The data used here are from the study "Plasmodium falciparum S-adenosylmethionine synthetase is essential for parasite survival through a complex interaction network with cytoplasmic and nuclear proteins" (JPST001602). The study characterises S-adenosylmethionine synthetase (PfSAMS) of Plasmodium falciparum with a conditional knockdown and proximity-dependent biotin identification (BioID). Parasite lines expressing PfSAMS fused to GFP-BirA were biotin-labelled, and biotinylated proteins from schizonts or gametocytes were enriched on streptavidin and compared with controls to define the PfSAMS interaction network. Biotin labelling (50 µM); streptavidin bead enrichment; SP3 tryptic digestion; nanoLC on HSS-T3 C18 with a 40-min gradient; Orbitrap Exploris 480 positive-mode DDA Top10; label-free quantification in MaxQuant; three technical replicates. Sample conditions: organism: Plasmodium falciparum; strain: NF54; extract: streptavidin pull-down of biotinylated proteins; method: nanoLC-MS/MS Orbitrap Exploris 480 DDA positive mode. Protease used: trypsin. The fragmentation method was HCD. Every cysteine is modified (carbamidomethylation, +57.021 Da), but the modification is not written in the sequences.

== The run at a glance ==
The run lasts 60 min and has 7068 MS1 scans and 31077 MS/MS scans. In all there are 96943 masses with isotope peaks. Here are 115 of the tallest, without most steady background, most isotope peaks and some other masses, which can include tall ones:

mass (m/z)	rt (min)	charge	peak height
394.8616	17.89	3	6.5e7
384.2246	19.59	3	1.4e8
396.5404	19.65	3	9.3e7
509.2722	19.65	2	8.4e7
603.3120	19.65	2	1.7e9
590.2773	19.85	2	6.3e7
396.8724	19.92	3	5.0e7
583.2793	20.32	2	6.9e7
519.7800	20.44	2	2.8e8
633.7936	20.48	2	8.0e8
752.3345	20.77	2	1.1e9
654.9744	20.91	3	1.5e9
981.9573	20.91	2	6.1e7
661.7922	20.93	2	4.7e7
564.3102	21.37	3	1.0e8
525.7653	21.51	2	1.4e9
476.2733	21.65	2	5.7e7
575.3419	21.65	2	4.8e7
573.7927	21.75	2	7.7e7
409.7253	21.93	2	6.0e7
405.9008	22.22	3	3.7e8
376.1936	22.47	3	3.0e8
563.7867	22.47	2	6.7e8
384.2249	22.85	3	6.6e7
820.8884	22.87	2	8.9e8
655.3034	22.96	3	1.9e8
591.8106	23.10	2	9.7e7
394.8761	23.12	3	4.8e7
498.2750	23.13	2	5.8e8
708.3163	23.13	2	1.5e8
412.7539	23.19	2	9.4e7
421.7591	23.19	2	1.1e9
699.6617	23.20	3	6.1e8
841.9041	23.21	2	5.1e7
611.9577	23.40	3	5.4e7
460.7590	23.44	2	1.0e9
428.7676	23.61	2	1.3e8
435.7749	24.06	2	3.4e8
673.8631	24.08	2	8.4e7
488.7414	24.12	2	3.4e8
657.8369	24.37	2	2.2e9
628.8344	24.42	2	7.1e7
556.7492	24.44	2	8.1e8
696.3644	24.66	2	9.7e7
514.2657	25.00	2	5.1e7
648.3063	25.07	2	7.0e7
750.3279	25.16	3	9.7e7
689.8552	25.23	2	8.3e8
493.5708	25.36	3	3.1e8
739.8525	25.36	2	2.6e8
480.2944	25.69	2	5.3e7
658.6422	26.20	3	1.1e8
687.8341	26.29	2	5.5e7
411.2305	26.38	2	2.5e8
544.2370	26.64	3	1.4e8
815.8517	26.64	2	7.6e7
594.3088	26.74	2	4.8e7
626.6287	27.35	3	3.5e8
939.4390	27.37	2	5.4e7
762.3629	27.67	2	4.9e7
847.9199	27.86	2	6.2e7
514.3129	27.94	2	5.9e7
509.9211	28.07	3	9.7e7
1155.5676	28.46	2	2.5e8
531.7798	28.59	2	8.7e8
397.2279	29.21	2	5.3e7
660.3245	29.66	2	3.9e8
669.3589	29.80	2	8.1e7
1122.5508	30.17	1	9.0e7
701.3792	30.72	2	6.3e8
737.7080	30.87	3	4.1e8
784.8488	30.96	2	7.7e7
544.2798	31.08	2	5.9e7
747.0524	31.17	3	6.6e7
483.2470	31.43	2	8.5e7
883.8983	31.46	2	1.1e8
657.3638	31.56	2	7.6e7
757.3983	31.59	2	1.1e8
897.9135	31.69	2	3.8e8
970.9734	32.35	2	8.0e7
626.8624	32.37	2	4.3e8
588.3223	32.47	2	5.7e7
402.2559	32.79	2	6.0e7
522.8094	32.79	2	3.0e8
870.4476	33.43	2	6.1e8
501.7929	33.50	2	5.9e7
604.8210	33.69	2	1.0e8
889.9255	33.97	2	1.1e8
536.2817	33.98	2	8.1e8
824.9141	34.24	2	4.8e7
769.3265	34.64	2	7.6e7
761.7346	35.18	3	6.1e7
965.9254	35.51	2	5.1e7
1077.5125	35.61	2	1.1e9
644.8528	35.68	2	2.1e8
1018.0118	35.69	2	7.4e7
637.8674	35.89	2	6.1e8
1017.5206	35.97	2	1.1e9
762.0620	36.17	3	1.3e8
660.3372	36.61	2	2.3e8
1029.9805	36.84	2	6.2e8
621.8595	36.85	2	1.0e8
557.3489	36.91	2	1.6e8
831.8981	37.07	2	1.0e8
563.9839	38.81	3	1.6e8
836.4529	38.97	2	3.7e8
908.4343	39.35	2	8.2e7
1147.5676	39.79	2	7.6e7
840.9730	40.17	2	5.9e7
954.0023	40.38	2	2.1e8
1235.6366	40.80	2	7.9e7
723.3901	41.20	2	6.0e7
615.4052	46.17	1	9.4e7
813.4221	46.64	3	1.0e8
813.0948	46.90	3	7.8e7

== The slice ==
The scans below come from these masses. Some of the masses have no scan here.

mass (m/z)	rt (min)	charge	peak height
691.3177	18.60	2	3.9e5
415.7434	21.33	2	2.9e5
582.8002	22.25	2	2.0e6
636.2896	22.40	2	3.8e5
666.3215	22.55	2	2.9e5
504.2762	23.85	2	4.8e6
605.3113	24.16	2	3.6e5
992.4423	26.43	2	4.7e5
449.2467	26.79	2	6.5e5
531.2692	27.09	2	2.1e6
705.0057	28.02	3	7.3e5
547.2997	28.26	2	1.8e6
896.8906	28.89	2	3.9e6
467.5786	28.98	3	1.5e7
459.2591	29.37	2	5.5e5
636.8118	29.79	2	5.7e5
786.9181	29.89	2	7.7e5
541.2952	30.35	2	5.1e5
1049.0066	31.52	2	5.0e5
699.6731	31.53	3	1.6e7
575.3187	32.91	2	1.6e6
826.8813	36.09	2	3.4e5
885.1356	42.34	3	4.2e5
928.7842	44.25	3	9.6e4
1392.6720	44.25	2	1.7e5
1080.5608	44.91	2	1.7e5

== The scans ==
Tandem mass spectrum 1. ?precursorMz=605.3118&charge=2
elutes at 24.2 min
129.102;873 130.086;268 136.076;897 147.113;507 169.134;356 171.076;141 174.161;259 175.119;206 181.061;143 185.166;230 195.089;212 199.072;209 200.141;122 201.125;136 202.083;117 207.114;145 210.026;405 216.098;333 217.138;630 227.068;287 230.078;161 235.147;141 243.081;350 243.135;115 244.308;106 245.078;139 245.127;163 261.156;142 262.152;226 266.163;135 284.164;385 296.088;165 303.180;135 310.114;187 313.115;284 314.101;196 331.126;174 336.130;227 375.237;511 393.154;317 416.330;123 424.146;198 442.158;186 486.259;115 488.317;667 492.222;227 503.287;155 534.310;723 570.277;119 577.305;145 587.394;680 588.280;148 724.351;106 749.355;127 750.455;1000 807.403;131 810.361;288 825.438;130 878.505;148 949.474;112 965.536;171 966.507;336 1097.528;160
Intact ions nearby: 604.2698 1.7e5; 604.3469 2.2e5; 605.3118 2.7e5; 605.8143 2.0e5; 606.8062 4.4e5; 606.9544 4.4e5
Ions assigned:
m/z 175.12: y(1)
m/z 262.15: y(2)
m/z 375.24: y(3)
m/z 488.32: y(4)
m/z 587.39: y(5)
m/z 750.46: y(6)
m/z 878.51: y(7)
m/z 965.54: y(8)
m/z 245.08: b(2)
m/z 245.13: y(2)-NH3
m/z 227.07: b(2)-H2O
m/z 314.10: b(3)-H2O
m/z 442.16: b(4)-H2O
m/z 313.12: internal DSQ-H2O
m/z 331.13: internal DSQ
m/z 136.08: Imm-Y
Peptide matches:
1. EDSQYVIISR (very high)

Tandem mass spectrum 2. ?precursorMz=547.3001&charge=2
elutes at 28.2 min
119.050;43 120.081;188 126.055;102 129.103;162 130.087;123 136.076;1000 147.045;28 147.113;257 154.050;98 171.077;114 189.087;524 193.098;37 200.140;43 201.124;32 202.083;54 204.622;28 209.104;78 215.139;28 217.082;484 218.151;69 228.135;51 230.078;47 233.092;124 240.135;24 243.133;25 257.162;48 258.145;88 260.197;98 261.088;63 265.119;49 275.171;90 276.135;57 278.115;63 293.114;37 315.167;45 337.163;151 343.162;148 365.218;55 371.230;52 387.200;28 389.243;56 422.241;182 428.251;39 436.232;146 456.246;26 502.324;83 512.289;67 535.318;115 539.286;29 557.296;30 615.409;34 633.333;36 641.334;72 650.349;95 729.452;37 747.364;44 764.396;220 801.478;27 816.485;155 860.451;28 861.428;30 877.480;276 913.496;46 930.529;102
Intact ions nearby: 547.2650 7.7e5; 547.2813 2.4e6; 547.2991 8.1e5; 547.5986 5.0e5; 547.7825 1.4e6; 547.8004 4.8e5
Ions assigned:
m/z 147.11: y(1)
m/z 260.20: y(2)
m/z 389.24: y(3)
m/z 502.32: y(4)
m/z 615.41: y(5)
m/z 729.45: y(6)
m/z 816.49: y(7)
m/z 930.53: y(8)
m/z 278.12: b(2)
m/z 129.10: y(1)-H2O
m/z 130.09: y(1)-NH3
m/z 371.23: y(3)-H2O
m/z 913.50: y(8)-NH3
m/z 261.09: b(2)-NH3
m/z 315.17: internal SNI
m/z 428.25: internal SNIL
m/z 136.08: Imm-Y
Peptide matches:
1. YNSNILELK (very high)
Likely also present: AHQVVEDGYEFFAK [z=3] - b(2) 209.10, y(2) 218.15, b(3) 337.16, y(3) 365.22, b(4) 436.23, y(4) 512.29, y(5) 641.33

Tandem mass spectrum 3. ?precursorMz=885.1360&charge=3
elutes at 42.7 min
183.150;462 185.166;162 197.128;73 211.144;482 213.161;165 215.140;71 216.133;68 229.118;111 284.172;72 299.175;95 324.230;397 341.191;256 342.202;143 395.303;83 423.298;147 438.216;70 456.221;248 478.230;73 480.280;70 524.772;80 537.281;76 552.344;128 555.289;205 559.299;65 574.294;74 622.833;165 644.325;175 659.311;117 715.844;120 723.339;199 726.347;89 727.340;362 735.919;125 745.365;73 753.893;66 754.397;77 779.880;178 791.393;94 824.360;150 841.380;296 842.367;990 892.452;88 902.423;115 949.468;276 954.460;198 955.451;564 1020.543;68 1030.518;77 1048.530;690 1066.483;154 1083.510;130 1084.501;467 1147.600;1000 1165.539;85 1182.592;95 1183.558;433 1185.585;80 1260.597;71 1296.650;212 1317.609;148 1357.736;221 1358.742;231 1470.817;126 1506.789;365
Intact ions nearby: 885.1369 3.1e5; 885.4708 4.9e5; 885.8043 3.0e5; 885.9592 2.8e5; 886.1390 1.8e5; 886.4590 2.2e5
Ions assigned: -
Peptide matches: not identified
A peptide near this m/z would explain some peaks: SKGEELFTGVVPILVELDGDVNGHK [z=3] - b(2) 216.13, y(2) 284.17, y(3) 341.19, b(6) 644.33, b(7) 791.39, y(8) 841.38, b(9) 949.47, y(9) 954.46, b(10) 1048.53, y(10) 1083.51, b(11) 1147.60, b(13) 1357.74, b(14) 1470.82

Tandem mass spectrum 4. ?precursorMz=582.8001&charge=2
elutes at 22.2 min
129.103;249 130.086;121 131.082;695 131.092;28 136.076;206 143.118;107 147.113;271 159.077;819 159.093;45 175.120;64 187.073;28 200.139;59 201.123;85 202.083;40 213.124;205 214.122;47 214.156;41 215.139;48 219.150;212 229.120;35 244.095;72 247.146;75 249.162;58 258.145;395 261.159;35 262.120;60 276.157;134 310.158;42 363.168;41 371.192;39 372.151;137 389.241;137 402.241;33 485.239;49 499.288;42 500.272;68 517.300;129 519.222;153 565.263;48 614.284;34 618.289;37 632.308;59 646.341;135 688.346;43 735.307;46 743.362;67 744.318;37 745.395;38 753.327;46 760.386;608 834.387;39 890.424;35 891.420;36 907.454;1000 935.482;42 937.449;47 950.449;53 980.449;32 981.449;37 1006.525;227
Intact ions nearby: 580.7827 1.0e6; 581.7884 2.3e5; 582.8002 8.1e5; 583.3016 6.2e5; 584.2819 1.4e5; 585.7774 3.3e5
Ions assigned:
m/z 147.11: y(1)
m/z 276.16: y(2)
m/z 389.24: y(3)
m/z 517.30: y(4)
m/z 646.34: y(5)
m/z 760.39: y(6)
m/z 907.45: y(7)
m/z 1006.53: y(8)
m/z 159.08: b(2)
m/z 258.15: b(3)
m/z 129.10: y(1)-H2O
m/z 130.09: y(1)-NH3
m/z 499.29: y(4)-H2O
m/z 500.27: y(4)-NH3
m/z 743.36: y(6)-NH3
m/z 890.42: y(7)-NH3
m/z 131.08: a(2)
m/z 219.15: internal VF-CO
m/z 244.10: internal NE
m/z 247.15: internal VF
m/z 262.12: internal FN
m/z 371.19: internal EQI
m/z 372.15: internal NEQ
m/z 485.24: internal NEQI
m/z 519.22: internal FNEQ
m/z 891.42: y(7)-NH3 isotope
Peptide matches:
1. SAVFNEQIEK (very high)

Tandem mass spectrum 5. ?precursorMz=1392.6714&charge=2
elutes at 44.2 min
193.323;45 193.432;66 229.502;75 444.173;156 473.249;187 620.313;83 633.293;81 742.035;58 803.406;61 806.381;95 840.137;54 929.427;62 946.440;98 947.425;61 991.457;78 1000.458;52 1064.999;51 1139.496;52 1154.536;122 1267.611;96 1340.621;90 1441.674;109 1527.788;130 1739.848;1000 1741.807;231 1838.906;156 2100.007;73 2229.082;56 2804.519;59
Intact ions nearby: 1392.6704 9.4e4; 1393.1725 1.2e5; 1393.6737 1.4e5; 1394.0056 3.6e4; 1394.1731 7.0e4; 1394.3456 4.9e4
Ions assigned:
m/z 473.25: y(4)
m/z 620.31: y(5)
m/z 806.38: y(7)
m/z 991.46: y(9)
m/z 1154.54: y(10)
m/z 1267.61: y(11)
m/z 1527.79: y(13)
m/z 1739.85: y(15)
m/z 1838.91: y(16)
m/z 2100.01: y(18)
m/z 444.17: b(4)
m/z 946.44: b(8)
Peptide matches:
1. NAEEIQNFVPDFIIYNAGEFPSNR (high)

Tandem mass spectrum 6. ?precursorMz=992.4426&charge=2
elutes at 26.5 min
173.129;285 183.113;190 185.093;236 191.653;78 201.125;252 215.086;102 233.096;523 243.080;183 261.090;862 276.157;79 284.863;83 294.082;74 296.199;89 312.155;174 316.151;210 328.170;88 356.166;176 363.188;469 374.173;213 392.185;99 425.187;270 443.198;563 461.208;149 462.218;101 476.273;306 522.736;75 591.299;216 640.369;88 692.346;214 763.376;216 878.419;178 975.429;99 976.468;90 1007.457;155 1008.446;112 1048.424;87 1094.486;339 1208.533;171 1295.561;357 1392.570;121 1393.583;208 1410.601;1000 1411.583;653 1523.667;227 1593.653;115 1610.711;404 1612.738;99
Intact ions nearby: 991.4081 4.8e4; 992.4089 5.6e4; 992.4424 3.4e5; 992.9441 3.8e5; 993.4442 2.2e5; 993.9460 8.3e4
Ions assigned:
m/z 276.16: y(2)
m/z 363.19: y(3)
m/z 476.27: y(4)
m/z 591.30: y(5)
m/z 692.35: y(6)
m/z 763.38: y(7)
m/z 878.42: y(8)
m/z 1007.46: y(9)
m/z 1094.49: y(10)
m/z 1208.53: y(11)
m/z 1295.56: y(12)
m/z 1410.60: y(13)
m/z 1523.67: y(14)
m/z 1610.71: y(15)
m/z 261.09: b(2)
m/z 374.17: b(3)
m/z 461.21: b(4)
m/z 1393.58: b(13)
m/z 1392.57: y(13)-H2O
m/z 243.08: b(2)-H2O
m/z 356.17: b(3)-H2O
m/z 443.20: b(4)-H2O
m/z 233.10: a(2)
m/z 173.13: internal LS-CO
m/z 183.11: internal LS-H2O
m/z 201.13: internal LS
m/z 316.15: internal SID
Peptide matches:
1. EMLSIDSNSEDATDISEK (very high)

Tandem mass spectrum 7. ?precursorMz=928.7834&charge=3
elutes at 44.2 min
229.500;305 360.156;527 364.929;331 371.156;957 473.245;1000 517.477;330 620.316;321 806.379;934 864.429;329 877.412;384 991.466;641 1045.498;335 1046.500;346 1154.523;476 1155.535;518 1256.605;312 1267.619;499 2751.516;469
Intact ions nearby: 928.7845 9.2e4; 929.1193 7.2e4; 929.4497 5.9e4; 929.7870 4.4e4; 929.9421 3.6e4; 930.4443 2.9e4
Same neutral mass as scan 5, in a different charge state and at about the same time. The peaks in common include that scan's y(4), y(5), y(7), y(9), y(10) and y(11).
Ions assigned:
m/z 473.25: y(4)
m/z 620.32: y(5)
m/z 806.38: y(7)
m/z 877.41: y(8)
m/z 991.47: y(9)
m/z 1154.52: y(10)
m/z 1267.62: y(11)
m/z 1045.50: b(9)
m/z 360.16: internal PDF
m/z 1046.50: b(9) isotope
m/z 1155.54: y(10) isotope
Peptide matches:
1. NAEEIQNFVPDFIIYNAGEFPSNR (high)

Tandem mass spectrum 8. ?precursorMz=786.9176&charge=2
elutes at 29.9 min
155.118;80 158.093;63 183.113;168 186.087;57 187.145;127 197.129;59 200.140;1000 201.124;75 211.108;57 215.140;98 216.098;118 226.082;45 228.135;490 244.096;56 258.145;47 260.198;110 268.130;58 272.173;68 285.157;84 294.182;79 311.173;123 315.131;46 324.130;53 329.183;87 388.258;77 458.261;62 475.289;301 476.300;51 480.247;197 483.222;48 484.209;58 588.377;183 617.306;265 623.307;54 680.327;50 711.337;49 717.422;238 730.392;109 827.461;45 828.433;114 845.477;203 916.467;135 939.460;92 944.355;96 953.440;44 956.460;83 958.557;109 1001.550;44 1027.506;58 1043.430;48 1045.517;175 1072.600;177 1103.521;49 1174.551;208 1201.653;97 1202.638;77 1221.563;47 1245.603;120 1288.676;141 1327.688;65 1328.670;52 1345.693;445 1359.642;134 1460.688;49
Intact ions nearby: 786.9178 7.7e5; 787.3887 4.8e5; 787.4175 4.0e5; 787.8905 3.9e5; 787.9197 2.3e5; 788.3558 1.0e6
Ions assigned:
m/z 260.20: y(2)
m/z 388.26: y(3)
m/z 475.29: y(4)
m/z 588.38: y(5)
m/z 717.42: y(6)
m/z 845.48: y(7)
m/z 958.56: y(8)
m/z 1072.60: y(9)
m/z 1201.65: y(10)
m/z 1288.68: y(11)
m/z 1345.69: y(12)
m/z 228.14: b(2)
m/z 285.16: b(3)
m/z 458.26: y(4)-NH3
m/z 827.46: y(7)-H2O
m/z 1327.69: y(12)-H2O
m/z 1328.67: y(12)-NH3
m/z 211.11: b(2)-NH3
m/z 268.13: b(3)-NH3
m/z 483.22: b(5)-H2O
m/z 484.21: b(5)-NH3
m/z 711.34: b(7)-NH3
m/z 200.14: a(2)
m/z 183.11: internal LS-H2O
m/z 201.12: internal LS
m/z 216.10: internal SQ
m/z 226.08: internal EN-H2O
m/z 244.10: internal EN
m/z 258.15: internal LGS
Peptide matches:
1. NLGSENLQELSQIK (very high)
Likely also present: LTNAEEWIHGEFK [z=2] - b(2) 215.14, y(2) 294.18, b(3) 329.18, y(4) 480.25, y(5) 617.31, y(6) 730.39, y(7) 916.47, y(8) 1045.52, y(9) 1174.55, y(10) 1245.60, y(11) 1359.64, y(12) 1460.69

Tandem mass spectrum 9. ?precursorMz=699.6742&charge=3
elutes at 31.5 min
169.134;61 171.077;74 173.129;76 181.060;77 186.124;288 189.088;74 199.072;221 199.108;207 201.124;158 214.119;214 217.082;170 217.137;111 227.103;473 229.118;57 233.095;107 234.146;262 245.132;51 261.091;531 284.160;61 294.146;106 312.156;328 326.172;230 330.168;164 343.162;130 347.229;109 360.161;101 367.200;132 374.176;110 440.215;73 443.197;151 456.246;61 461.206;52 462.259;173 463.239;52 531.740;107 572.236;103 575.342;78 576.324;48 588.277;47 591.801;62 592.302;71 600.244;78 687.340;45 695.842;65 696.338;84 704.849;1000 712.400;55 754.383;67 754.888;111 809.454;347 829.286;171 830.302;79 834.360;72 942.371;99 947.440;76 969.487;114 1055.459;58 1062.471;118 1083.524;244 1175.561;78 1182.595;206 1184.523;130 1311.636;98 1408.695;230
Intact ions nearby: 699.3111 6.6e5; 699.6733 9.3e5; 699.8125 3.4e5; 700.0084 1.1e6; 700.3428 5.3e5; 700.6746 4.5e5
Ions assigned:
m/z 234.15: y(2)
m/z 347.23: y(3)
m/z 462.26: y(4)
m/z 575.34: y(5)
m/z 712.40: y(6)
m/z 809.45: y(7)
m/z 969.49: y(8)
m/z 1083.52: y(9)
m/z 1182.60: y(10)
m/z 591.80: y(10)++
m/z 1311.64: y(11)
m/z 1408.70: y(12)
m/z 704.85: y(12)++
m/z 754.38: y(13)++
m/z 217.08: b(2)
m/z 330.17: b(3)
m/z 461.21: b(4)
m/z 695.84: y(12)-H2O++
m/z 696.34: y(12)-NH3++
m/z 199.07: b(2)-H2O
m/z 312.16: b(3)-H2O
m/z 443.20: b(4)-H2O
m/z 572.24: b(5)-H2O
m/z 189.09: a(2)
m/z 173.13: internal SI-CO
m/z 186.12: internal VN-CO
m/z 199.11: internal PE-CO
m/z 201.12: internal SI
m/z 214.12: internal VN
m/z 217.14: internal IM-CO
m/z 227.10: internal PE
m/z 229.12: internal EV
m/z 233.10: internal ME-CO
m/z 245.13: internal IM
m/z 261.09: internal ME
m/z 326.17: internal EVP
m/z 343.16: internal EVN
m/z 360.16: internal MEV
m/z 374.18: internal IME
m/z 440.22: internal PEVN
m/z 600.24: internal PEVNC
m/z 592.30: y(10)++ isotope
m/z 754.89: y(13)++ isotope
Peptide matches:
1. ESIMEVPEVNCPHIDISK (very high)

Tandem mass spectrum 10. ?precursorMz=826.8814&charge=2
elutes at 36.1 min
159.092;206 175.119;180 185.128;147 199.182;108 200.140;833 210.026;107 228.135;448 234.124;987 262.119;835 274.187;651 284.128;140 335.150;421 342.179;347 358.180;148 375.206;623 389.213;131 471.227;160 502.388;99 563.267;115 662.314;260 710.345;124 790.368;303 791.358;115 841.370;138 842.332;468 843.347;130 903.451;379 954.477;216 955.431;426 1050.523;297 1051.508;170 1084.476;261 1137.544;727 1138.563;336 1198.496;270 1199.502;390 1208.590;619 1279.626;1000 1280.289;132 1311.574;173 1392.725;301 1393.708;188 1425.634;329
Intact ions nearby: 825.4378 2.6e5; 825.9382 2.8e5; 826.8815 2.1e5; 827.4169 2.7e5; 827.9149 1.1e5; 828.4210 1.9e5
Ions assigned:
m/z 175.12: y(1)
m/z 335.15: y(2)
m/z 842.33: y(6)
m/z 955.43: y(7)
m/z 1084.48: y(8)
m/z 1198.50: y(9)
m/z 1311.57: y(10)
m/z 1425.63: y(11)
m/z 228.14: b(2)
m/z 342.18: b(3)
m/z 200.14: a(2)
m/z 1199.50: y(9) isotope
Peptide matches:
1. NINLNEIFMNDCR (very high)

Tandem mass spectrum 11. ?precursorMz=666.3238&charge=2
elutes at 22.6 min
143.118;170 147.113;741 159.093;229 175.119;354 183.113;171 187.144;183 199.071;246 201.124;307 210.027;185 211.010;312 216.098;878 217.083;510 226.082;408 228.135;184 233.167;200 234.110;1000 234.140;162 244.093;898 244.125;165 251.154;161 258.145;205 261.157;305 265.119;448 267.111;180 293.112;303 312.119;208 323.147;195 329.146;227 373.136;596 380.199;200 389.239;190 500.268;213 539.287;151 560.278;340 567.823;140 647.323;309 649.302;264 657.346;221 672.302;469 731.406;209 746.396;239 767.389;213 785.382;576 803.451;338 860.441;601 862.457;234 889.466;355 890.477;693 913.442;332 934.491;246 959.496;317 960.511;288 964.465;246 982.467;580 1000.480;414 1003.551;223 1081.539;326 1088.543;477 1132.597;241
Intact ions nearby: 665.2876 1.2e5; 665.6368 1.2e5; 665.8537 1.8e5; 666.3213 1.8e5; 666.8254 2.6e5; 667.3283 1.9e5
Ions assigned:
m/z 147.11: y(1)
m/z 389.24: y(3)
m/z 647.32: y(5)
m/z 746.40: y(6)
m/z 860.44: y(7)
m/z 959.50: y(8)
m/z 1088.54: y(9)
m/z 244.09: b(2)
m/z 373.14: b(3)
m/z 258.15: y(2)-H2O
m/z 500.27: y(4)-H2O
m/z 226.08: b(2)-H2O
m/z 216.10: a(2)
Peptide matches:
1. NEEVNVEEIEK (very high)

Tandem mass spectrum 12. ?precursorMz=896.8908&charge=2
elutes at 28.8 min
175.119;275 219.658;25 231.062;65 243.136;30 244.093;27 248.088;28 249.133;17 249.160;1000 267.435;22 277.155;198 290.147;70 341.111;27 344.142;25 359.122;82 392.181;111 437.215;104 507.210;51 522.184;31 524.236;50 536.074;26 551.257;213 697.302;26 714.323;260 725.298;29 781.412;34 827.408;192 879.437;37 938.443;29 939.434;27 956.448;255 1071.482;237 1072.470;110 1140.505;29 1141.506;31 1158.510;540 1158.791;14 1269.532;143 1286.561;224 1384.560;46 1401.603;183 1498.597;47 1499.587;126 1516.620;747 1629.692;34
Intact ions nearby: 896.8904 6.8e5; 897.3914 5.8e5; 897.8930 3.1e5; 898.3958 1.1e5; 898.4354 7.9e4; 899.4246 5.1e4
Ions assigned:
m/z 175.12: y(1)
m/z 290.15: y(2)
m/z 437.22: y(3)
m/z 551.26: y(4)
m/z 714.32: y(5)
m/z 827.41: y(6)
m/z 956.45: y(7)
m/z 1071.48: y(8)
m/z 1158.51: y(9)
m/z 1286.56: y(10)
m/z 1401.60: y(11)
m/z 1516.62: y(12)
m/z 1629.69: y(13)
m/z 277.16: b(2)
m/z 392.18: b(3)
m/z 507.21: b(4)
m/z 697.30: y(5)-NH3
m/z 938.44: y(7)-H2O
m/z 1140.51: y(9)-H2O
m/z 1269.53: y(10)-NH3
m/z 1384.56: y(11)-NH3
m/z 1498.60: y(12)-H2O
m/z 1499.59: y(12)-NH3
m/z 249.16: a(2)
m/z 231.06: internal DD
m/z 243.14: internal EL
m/z 244.09: internal DQ
m/z 359.12: internal DDQ
m/z 1141.51: y(9)-H2O isotope
Peptide matches:
1. YIDDQSDELYNFDR (very high)

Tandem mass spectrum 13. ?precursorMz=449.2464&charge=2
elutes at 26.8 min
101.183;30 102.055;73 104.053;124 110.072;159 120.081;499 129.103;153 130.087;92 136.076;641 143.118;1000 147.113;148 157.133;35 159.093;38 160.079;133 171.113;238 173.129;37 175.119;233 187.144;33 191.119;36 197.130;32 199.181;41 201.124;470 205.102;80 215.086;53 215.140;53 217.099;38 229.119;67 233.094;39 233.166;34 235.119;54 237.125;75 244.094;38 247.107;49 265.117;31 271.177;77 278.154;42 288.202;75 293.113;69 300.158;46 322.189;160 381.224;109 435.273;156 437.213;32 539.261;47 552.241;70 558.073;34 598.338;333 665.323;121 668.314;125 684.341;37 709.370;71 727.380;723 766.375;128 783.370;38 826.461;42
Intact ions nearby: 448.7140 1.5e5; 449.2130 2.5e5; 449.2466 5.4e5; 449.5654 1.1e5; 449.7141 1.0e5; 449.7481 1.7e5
Ions assigned:
m/z 175.12: y(1)
m/z 288.20: y(2)
m/z 435.27: y(3)
m/z 598.34: y(4)
m/z 727.38: y(5)
m/z 171.11: b(2)
m/z 300.16: b(3)
m/z 271.18: y(2)-NH3
m/z 709.37: y(5)-H2O
m/z 143.12: a(2)
m/z 201.12: internal VE-CO
m/z 229.12: internal VE
m/z 265.12: internal EY-CO
m/z 293.11: internal EY
m/z 102.06: Imm-E
m/z 120.08: Imm-F
m/z 136.08: Imm-Y
Peptide matches:
1. AVEYFIR (very high)

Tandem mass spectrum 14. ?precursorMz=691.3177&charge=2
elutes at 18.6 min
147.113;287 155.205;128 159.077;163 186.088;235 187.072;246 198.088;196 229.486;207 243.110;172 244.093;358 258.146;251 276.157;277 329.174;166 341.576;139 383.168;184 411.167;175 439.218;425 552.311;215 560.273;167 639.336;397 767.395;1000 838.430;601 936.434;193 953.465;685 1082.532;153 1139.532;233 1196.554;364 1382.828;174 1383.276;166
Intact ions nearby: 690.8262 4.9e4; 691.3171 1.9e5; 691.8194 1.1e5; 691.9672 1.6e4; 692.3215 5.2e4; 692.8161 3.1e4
Ions assigned:
m/z 147.11: y(1)
m/z 276.16: y(2)
m/z 439.22: y(3)
m/z 552.31: y(4)
m/z 639.34: y(5)
m/z 767.40: y(7)
m/z 838.43: y(8)
m/z 953.47: y(9)
m/z 1139.53: y(11)
m/z 1196.55: y(12)
m/z 186.09: b(3)
m/z 243.11: b(4)
m/z 258.15: y(2)-H2O
m/z 936.43: y(9)-NH3
m/z 411.17: b(6)-H2O
m/z 159.08: internal AS
m/z 187.07: internal GE
m/z 244.09: internal GGE
Peptide matches:
1. GGAGGEN(+0.98)AGASLYEK (very high)

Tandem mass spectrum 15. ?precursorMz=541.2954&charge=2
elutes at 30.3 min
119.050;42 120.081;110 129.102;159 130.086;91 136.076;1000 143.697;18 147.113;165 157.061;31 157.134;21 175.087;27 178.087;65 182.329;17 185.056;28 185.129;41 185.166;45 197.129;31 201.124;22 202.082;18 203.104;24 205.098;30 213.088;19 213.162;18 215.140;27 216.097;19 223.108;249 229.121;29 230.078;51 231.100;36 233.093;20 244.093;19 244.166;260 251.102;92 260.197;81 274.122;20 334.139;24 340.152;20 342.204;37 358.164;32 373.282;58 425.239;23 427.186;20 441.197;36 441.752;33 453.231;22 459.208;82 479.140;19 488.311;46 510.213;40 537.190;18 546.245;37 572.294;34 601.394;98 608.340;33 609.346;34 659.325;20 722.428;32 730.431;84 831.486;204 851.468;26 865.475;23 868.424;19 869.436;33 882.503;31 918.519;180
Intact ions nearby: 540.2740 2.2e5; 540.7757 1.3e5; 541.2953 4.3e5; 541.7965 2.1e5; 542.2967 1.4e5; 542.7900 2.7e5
Ions assigned:
m/z 147.11: y(1)
m/z 260.20: y(2)
m/z 373.28: y(3)
m/z 488.31: y(4)
m/z 601.39: y(5)
m/z 730.43: y(6)
m/z 831.49: y(7)
m/z 918.52: y(8)
m/z 251.10: b(2)
m/z 129.10: y(1)-H2O
m/z 130.09: y(1)-NH3
m/z 233.09: b(2)-H2O
m/z 334.14: b(3)-H2O
m/z 223.11: a(2)
m/z 201.12: internal LD-CO
m/z 203.10: internal TE-CO
m/z 213.09: internal TE-H2O
m/z 229.12: internal LD
m/z 231.10: internal TE
m/z 340.15: internal ELD-H2O
m/z 342.20: internal LDI
m/z 358.16: internal ELD
m/z 459.21: internal TELD
m/z 136.08: Imm-Y
Peptide matches:
1. YSTELDILK (very high)

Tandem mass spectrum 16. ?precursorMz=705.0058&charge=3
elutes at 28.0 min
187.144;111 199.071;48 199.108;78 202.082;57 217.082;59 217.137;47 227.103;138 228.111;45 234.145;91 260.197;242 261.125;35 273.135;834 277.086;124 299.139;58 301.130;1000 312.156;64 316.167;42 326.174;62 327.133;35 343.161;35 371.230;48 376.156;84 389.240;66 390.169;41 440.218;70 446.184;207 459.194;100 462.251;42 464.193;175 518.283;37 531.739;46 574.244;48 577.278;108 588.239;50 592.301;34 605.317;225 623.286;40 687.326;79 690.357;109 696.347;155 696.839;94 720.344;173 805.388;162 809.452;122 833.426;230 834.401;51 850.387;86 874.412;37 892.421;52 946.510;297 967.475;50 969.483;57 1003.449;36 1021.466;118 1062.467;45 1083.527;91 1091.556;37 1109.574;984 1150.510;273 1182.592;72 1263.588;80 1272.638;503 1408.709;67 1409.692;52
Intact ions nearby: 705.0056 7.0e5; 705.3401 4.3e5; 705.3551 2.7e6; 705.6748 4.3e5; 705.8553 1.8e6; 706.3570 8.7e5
Against scan 9, the neutral mass is about 15.99 Da heavier. Shared peaks include scan 9's b(2), y(2), y(4), y(7), y(8), y(9) and y(10).
Ions assigned:
m/z 234.15: y(2)
m/z 462.25: y(4)
m/z 809.45: y(7)
m/z 969.48: y(8)
m/z 1083.53: y(9)
m/z 1182.59: y(10)
m/z 892.42: y(15)++
m/z 217.08: b(2)
m/z 199.07: b(2)-H2O
m/z 312.16: b(3)-H2O
m/z 459.19: b(4)-H2O
m/z 588.24: b(5)-H2O
Peptide matches:
1. ESIM(+15.99)EVPEVNCPHIDISK (high)
Likely also present: HYYLLDSEELK [z=2] - y(2) 260.20, b(2) 301.13, y(3) 389.24, b(3) 464.19, y(4) 518.28, b(4) 577.28, y(5) 605.32, b(5) 690.36, y(6) 720.34, b(6) 805.39, y(7) 833.43, y(8) 946.51, b(8) 1021.47, y(9) 1109.57, b(9) 1150.51, b(10) 1263.59, y(10) 1272.64

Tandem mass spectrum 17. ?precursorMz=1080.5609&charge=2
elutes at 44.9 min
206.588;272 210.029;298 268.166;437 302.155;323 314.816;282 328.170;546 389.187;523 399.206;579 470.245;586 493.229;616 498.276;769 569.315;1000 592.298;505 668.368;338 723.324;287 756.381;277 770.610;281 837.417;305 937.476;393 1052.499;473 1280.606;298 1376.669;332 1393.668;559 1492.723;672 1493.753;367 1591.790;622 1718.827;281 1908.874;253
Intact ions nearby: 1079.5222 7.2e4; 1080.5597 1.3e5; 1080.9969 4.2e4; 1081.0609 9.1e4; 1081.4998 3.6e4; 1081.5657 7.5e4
Ions assigned:
m/z 493.23: y(5)
m/z 592.30: y(6)
m/z 723.32: y(7)
m/z 937.48: y(9)
m/z 1052.50: y(10)
m/z 1393.67: y(13)
m/z 1492.72: y(14)
m/z 1591.79: y(15)
m/z 268.17: b(3)
m/z 399.21: b(4)
m/z 470.25: b(5)
m/z 569.32: b(6)
m/z 668.37: b(7)
m/z 837.42: y(16)-NH3++
m/z 302.16: internal VMA
m/z 328.17: internal PVM
m/z 498.28: internal PVMAV
Peptide matches:
1. APVMAVVVNNIDTLMVSGDSK (very high)

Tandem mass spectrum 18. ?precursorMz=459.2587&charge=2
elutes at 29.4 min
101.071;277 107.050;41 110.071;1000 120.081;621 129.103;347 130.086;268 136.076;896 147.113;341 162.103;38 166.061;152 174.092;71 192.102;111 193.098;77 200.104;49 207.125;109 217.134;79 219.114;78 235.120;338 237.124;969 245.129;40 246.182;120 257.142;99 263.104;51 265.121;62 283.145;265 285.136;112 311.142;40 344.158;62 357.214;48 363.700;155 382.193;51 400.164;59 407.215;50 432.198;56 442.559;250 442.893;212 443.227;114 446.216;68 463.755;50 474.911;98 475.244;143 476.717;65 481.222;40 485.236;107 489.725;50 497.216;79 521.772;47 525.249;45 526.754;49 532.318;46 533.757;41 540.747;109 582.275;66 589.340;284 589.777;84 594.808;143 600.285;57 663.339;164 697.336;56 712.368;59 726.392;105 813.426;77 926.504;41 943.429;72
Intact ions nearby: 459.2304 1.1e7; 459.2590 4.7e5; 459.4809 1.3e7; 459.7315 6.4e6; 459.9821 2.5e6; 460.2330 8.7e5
Ions assigned: -
Peptide matches: not identified

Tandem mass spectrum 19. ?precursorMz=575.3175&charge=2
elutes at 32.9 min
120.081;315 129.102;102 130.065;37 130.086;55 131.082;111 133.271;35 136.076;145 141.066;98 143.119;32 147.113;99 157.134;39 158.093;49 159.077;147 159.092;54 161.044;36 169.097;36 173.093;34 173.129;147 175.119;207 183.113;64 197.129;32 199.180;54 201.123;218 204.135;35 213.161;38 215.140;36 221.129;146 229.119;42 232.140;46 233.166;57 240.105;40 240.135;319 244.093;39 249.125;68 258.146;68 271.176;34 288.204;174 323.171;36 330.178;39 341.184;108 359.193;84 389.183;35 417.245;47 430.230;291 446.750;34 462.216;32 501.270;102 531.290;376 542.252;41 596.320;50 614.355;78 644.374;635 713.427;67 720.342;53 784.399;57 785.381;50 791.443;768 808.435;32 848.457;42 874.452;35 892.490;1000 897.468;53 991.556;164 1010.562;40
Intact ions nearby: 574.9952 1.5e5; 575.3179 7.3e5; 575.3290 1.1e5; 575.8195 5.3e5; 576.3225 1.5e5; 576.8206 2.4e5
Ions assigned:
m/z 175.12: y(1)
m/z 288.20: y(2)
m/z 417.25: y(3)
m/z 531.29: y(4)
m/z 644.37: y(5)
m/z 791.44: y(6)
m/z 892.49: y(7)
m/z 446.75: y(7)++
m/z 991.56: y(8)
m/z 159.08: b(2)
m/z 258.15: b(3)
m/z 359.19: b(4)
m/z 158.09: y(1)-NH3
m/z 271.18: y(2)-NH3
m/z 141.07: b(2)-H2O
m/z 240.14: b(3)-H2O
m/z 341.18: b(4)-H2O
m/z 131.08: a(2)
m/z 173.13: internal TV-CO
m/z 183.11: internal TV-H2O
m/z 201.12: internal TV
m/z 221.13: internal TF-CO
m/z 244.09: internal NE
m/z 249.13: internal TF
m/z 120.08: Imm-F
Peptide matches:
1. GTVTFLNELR (very high)

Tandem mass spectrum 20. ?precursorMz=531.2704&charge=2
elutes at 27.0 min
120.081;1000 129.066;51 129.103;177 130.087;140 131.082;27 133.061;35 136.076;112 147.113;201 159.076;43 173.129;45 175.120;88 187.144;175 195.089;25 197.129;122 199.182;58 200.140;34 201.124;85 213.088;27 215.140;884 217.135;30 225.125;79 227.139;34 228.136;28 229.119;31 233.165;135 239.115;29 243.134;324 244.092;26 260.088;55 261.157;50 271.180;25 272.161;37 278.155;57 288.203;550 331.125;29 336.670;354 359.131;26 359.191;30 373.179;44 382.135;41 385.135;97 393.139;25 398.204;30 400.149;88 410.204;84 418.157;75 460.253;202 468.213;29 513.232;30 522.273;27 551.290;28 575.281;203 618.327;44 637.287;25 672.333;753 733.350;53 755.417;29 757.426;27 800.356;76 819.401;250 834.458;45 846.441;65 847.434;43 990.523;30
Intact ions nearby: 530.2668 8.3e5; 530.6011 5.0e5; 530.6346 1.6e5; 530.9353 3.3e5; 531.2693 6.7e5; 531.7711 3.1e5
Ions assigned:
m/z 175.12: y(1)
m/z 288.20: y(2)
m/z 460.25: y(4)
m/z 575.28: y(5)
m/z 672.33: y(6)
m/z 336.67: y(6)++
m/z 819.40: y(7)
m/z 410.20: y(7)++
m/z 243.13: b(2)
m/z 271.18: y(2)-NH3
m/z 225.13: b(2)-H2O
m/z 215.14: a(2)
m/z 201.12: internal DI-CO
m/z 213.09: internal PD
m/z 229.12: internal DI
m/z 385.14: internal PDGD
m/z 120.08: Imm-F
Peptide matches:
1. EIFPDGDIR (very high)

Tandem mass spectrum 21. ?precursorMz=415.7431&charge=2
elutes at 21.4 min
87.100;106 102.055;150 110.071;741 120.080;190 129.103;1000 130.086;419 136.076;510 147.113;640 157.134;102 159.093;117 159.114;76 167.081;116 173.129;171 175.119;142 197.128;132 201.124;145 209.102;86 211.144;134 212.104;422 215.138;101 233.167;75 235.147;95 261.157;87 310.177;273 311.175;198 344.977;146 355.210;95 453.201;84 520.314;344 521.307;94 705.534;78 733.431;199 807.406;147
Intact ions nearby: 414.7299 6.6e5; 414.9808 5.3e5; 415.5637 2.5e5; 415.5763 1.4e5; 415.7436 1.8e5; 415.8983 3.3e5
Ions assigned:
m/z 147.11: y(1)
m/z 310.18: y(2)
m/z 520.31: y(4)
m/z 733.43: y(6)
m/z 212.10: b(2)
m/z 311.18: b(3)
m/z 521.31: b(5)
m/z 129.10: y(1)-H2O
m/z 130.09: y(1)-NH3
m/z 197.13: internal VP
m/z 211.14: internal PI
m/z 136.08: Imm-Y
Peptide matches:
1. PNVPIYK (very high)

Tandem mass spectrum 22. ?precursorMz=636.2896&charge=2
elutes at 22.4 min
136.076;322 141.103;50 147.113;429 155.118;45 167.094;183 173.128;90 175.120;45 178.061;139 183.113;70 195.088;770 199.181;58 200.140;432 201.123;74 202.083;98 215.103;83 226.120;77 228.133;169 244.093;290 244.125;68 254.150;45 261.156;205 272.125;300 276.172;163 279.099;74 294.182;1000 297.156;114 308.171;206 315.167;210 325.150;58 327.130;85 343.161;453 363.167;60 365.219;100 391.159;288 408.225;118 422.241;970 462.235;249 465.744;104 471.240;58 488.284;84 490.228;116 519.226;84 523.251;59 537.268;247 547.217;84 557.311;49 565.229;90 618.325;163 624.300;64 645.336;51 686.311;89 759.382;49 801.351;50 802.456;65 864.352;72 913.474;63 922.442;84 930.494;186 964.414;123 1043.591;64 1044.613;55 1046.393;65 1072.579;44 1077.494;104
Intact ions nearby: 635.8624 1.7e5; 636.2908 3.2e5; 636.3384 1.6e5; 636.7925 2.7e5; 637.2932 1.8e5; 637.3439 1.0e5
Ions assigned:
m/z 147.11: y(1)
m/z 261.16: y(2)
m/z 408.23: y(3)
m/z 523.25: y(4)
m/z 686.31: y(5)
m/z 801.35: y(6)
m/z 964.41: y(7)
m/z 1077.49: y(8)
m/z 195.09: b(2)
m/z 308.17: b(3)
m/z 471.24: b(4)
m/z 864.35: b(7)
m/z 244.13: y(2)-NH3
m/z 167.09: a(2)
m/z 136.08: Imm-Y
Peptide matches:
1. GHLYDYDFNK (very high)

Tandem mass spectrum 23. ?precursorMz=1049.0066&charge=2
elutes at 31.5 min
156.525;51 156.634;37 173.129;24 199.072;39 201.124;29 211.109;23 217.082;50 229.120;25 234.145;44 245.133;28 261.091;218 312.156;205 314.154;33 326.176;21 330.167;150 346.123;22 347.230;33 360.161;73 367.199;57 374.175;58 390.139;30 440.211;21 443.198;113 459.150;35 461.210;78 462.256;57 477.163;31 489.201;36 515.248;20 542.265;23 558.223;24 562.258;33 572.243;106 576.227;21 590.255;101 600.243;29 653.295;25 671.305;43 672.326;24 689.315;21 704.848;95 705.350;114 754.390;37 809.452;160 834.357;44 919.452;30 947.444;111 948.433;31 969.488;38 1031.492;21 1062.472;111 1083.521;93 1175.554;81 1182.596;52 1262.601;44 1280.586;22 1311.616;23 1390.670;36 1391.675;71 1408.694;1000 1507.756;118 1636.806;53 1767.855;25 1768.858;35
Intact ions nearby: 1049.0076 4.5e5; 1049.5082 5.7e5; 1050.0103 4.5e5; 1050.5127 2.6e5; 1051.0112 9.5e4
The same neutral mass as scan 9, at another charge and at about the same time. Recurring here: that scan's y(4), y(7), y(8), y(9), y(10), y(12), y(12)++ and y(13)++.
Ions assigned:
m/z 234.15: y(2)
m/z 347.23: y(3)
m/z 462.26: y(4)
m/z 809.45: y(7)
m/z 969.49: y(8)
m/z 1083.52: y(9)
m/z 542.27: y(9)++
m/z 1182.60: y(10)
m/z 1408.69: y(12)
m/z 704.85: y(12)++
m/z 1507.76: y(13)
m/z 754.39: y(13)++
m/z 1636.81: y(14)
m/z 1767.86: y(15)
m/z 217.08: b(2)
m/z 330.17: b(3)
m/z 461.21: b(4)
m/z 590.26: b(5)
m/z 689.32: b(6)
m/z 1390.67: y(12)-H2O
m/z 1391.68: y(12)-NH3
m/z 199.07: b(2)-H2O
m/z 312.16: b(3)-H2O
m/z 443.20: b(4)-H2O
m/z 572.24: b(5)-H2O
m/z 671.31: b(6)-H2O
m/z 562.26: a(5)
m/z 173.13: internal SI-CO
m/z 201.12: internal SI
m/z 211.11: internal EV-H2O
m/z 229.12: internal EV
m/z 245.13: internal IM
m/z 261.09: internal ME
m/z 360.16: internal MEV
m/z 374.18: internal IME
m/z 440.21: internal PEVN
m/z 600.24: internal PEVNC
m/z 705.35: y(12)++ isotope
m/z 1768.86: y(15) isotope
Peptide matches:
1. ESIMEVPEVNCPHIDISK (very high)

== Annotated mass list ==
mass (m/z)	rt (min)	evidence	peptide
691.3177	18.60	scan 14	GGAGGEN(+0.98)AGASLYEK
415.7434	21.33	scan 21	PNVPIYK
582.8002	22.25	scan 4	SAVFNEQIEK
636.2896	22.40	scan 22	GHLYDYDFNK
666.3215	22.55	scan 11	NEEVNVEEIEK
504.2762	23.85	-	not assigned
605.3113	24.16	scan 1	EDSQYVIISR
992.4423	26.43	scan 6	EMLSIDSNSEDATDISEK
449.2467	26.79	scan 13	AVEYFIR
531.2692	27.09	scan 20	EIFPDGDIR
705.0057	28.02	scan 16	ESIM(+15.99)EVPEVNCPHIDISK
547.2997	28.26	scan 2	YNSNILELK
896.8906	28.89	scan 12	YIDDQSDELYNFDR
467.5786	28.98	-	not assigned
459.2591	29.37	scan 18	not assigned
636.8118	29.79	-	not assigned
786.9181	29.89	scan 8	NLGSENLQELSQIK
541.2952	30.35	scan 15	YSTELDILK
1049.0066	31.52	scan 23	ESIMEVPEVNCPHIDISK
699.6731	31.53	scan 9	ESIMEVPEVNCPHIDISK
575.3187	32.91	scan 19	GTVTFLNELR
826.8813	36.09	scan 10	NINLNEIFMNDCR
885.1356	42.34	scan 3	not assigned
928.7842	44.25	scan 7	NAEEIQNFVPDFIIYNAGEFPSNR
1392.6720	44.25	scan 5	NAEEIQNFVPDFIIYNAGEFPSNR
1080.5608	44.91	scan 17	APVMAVVVNNIDTLMVSGDSK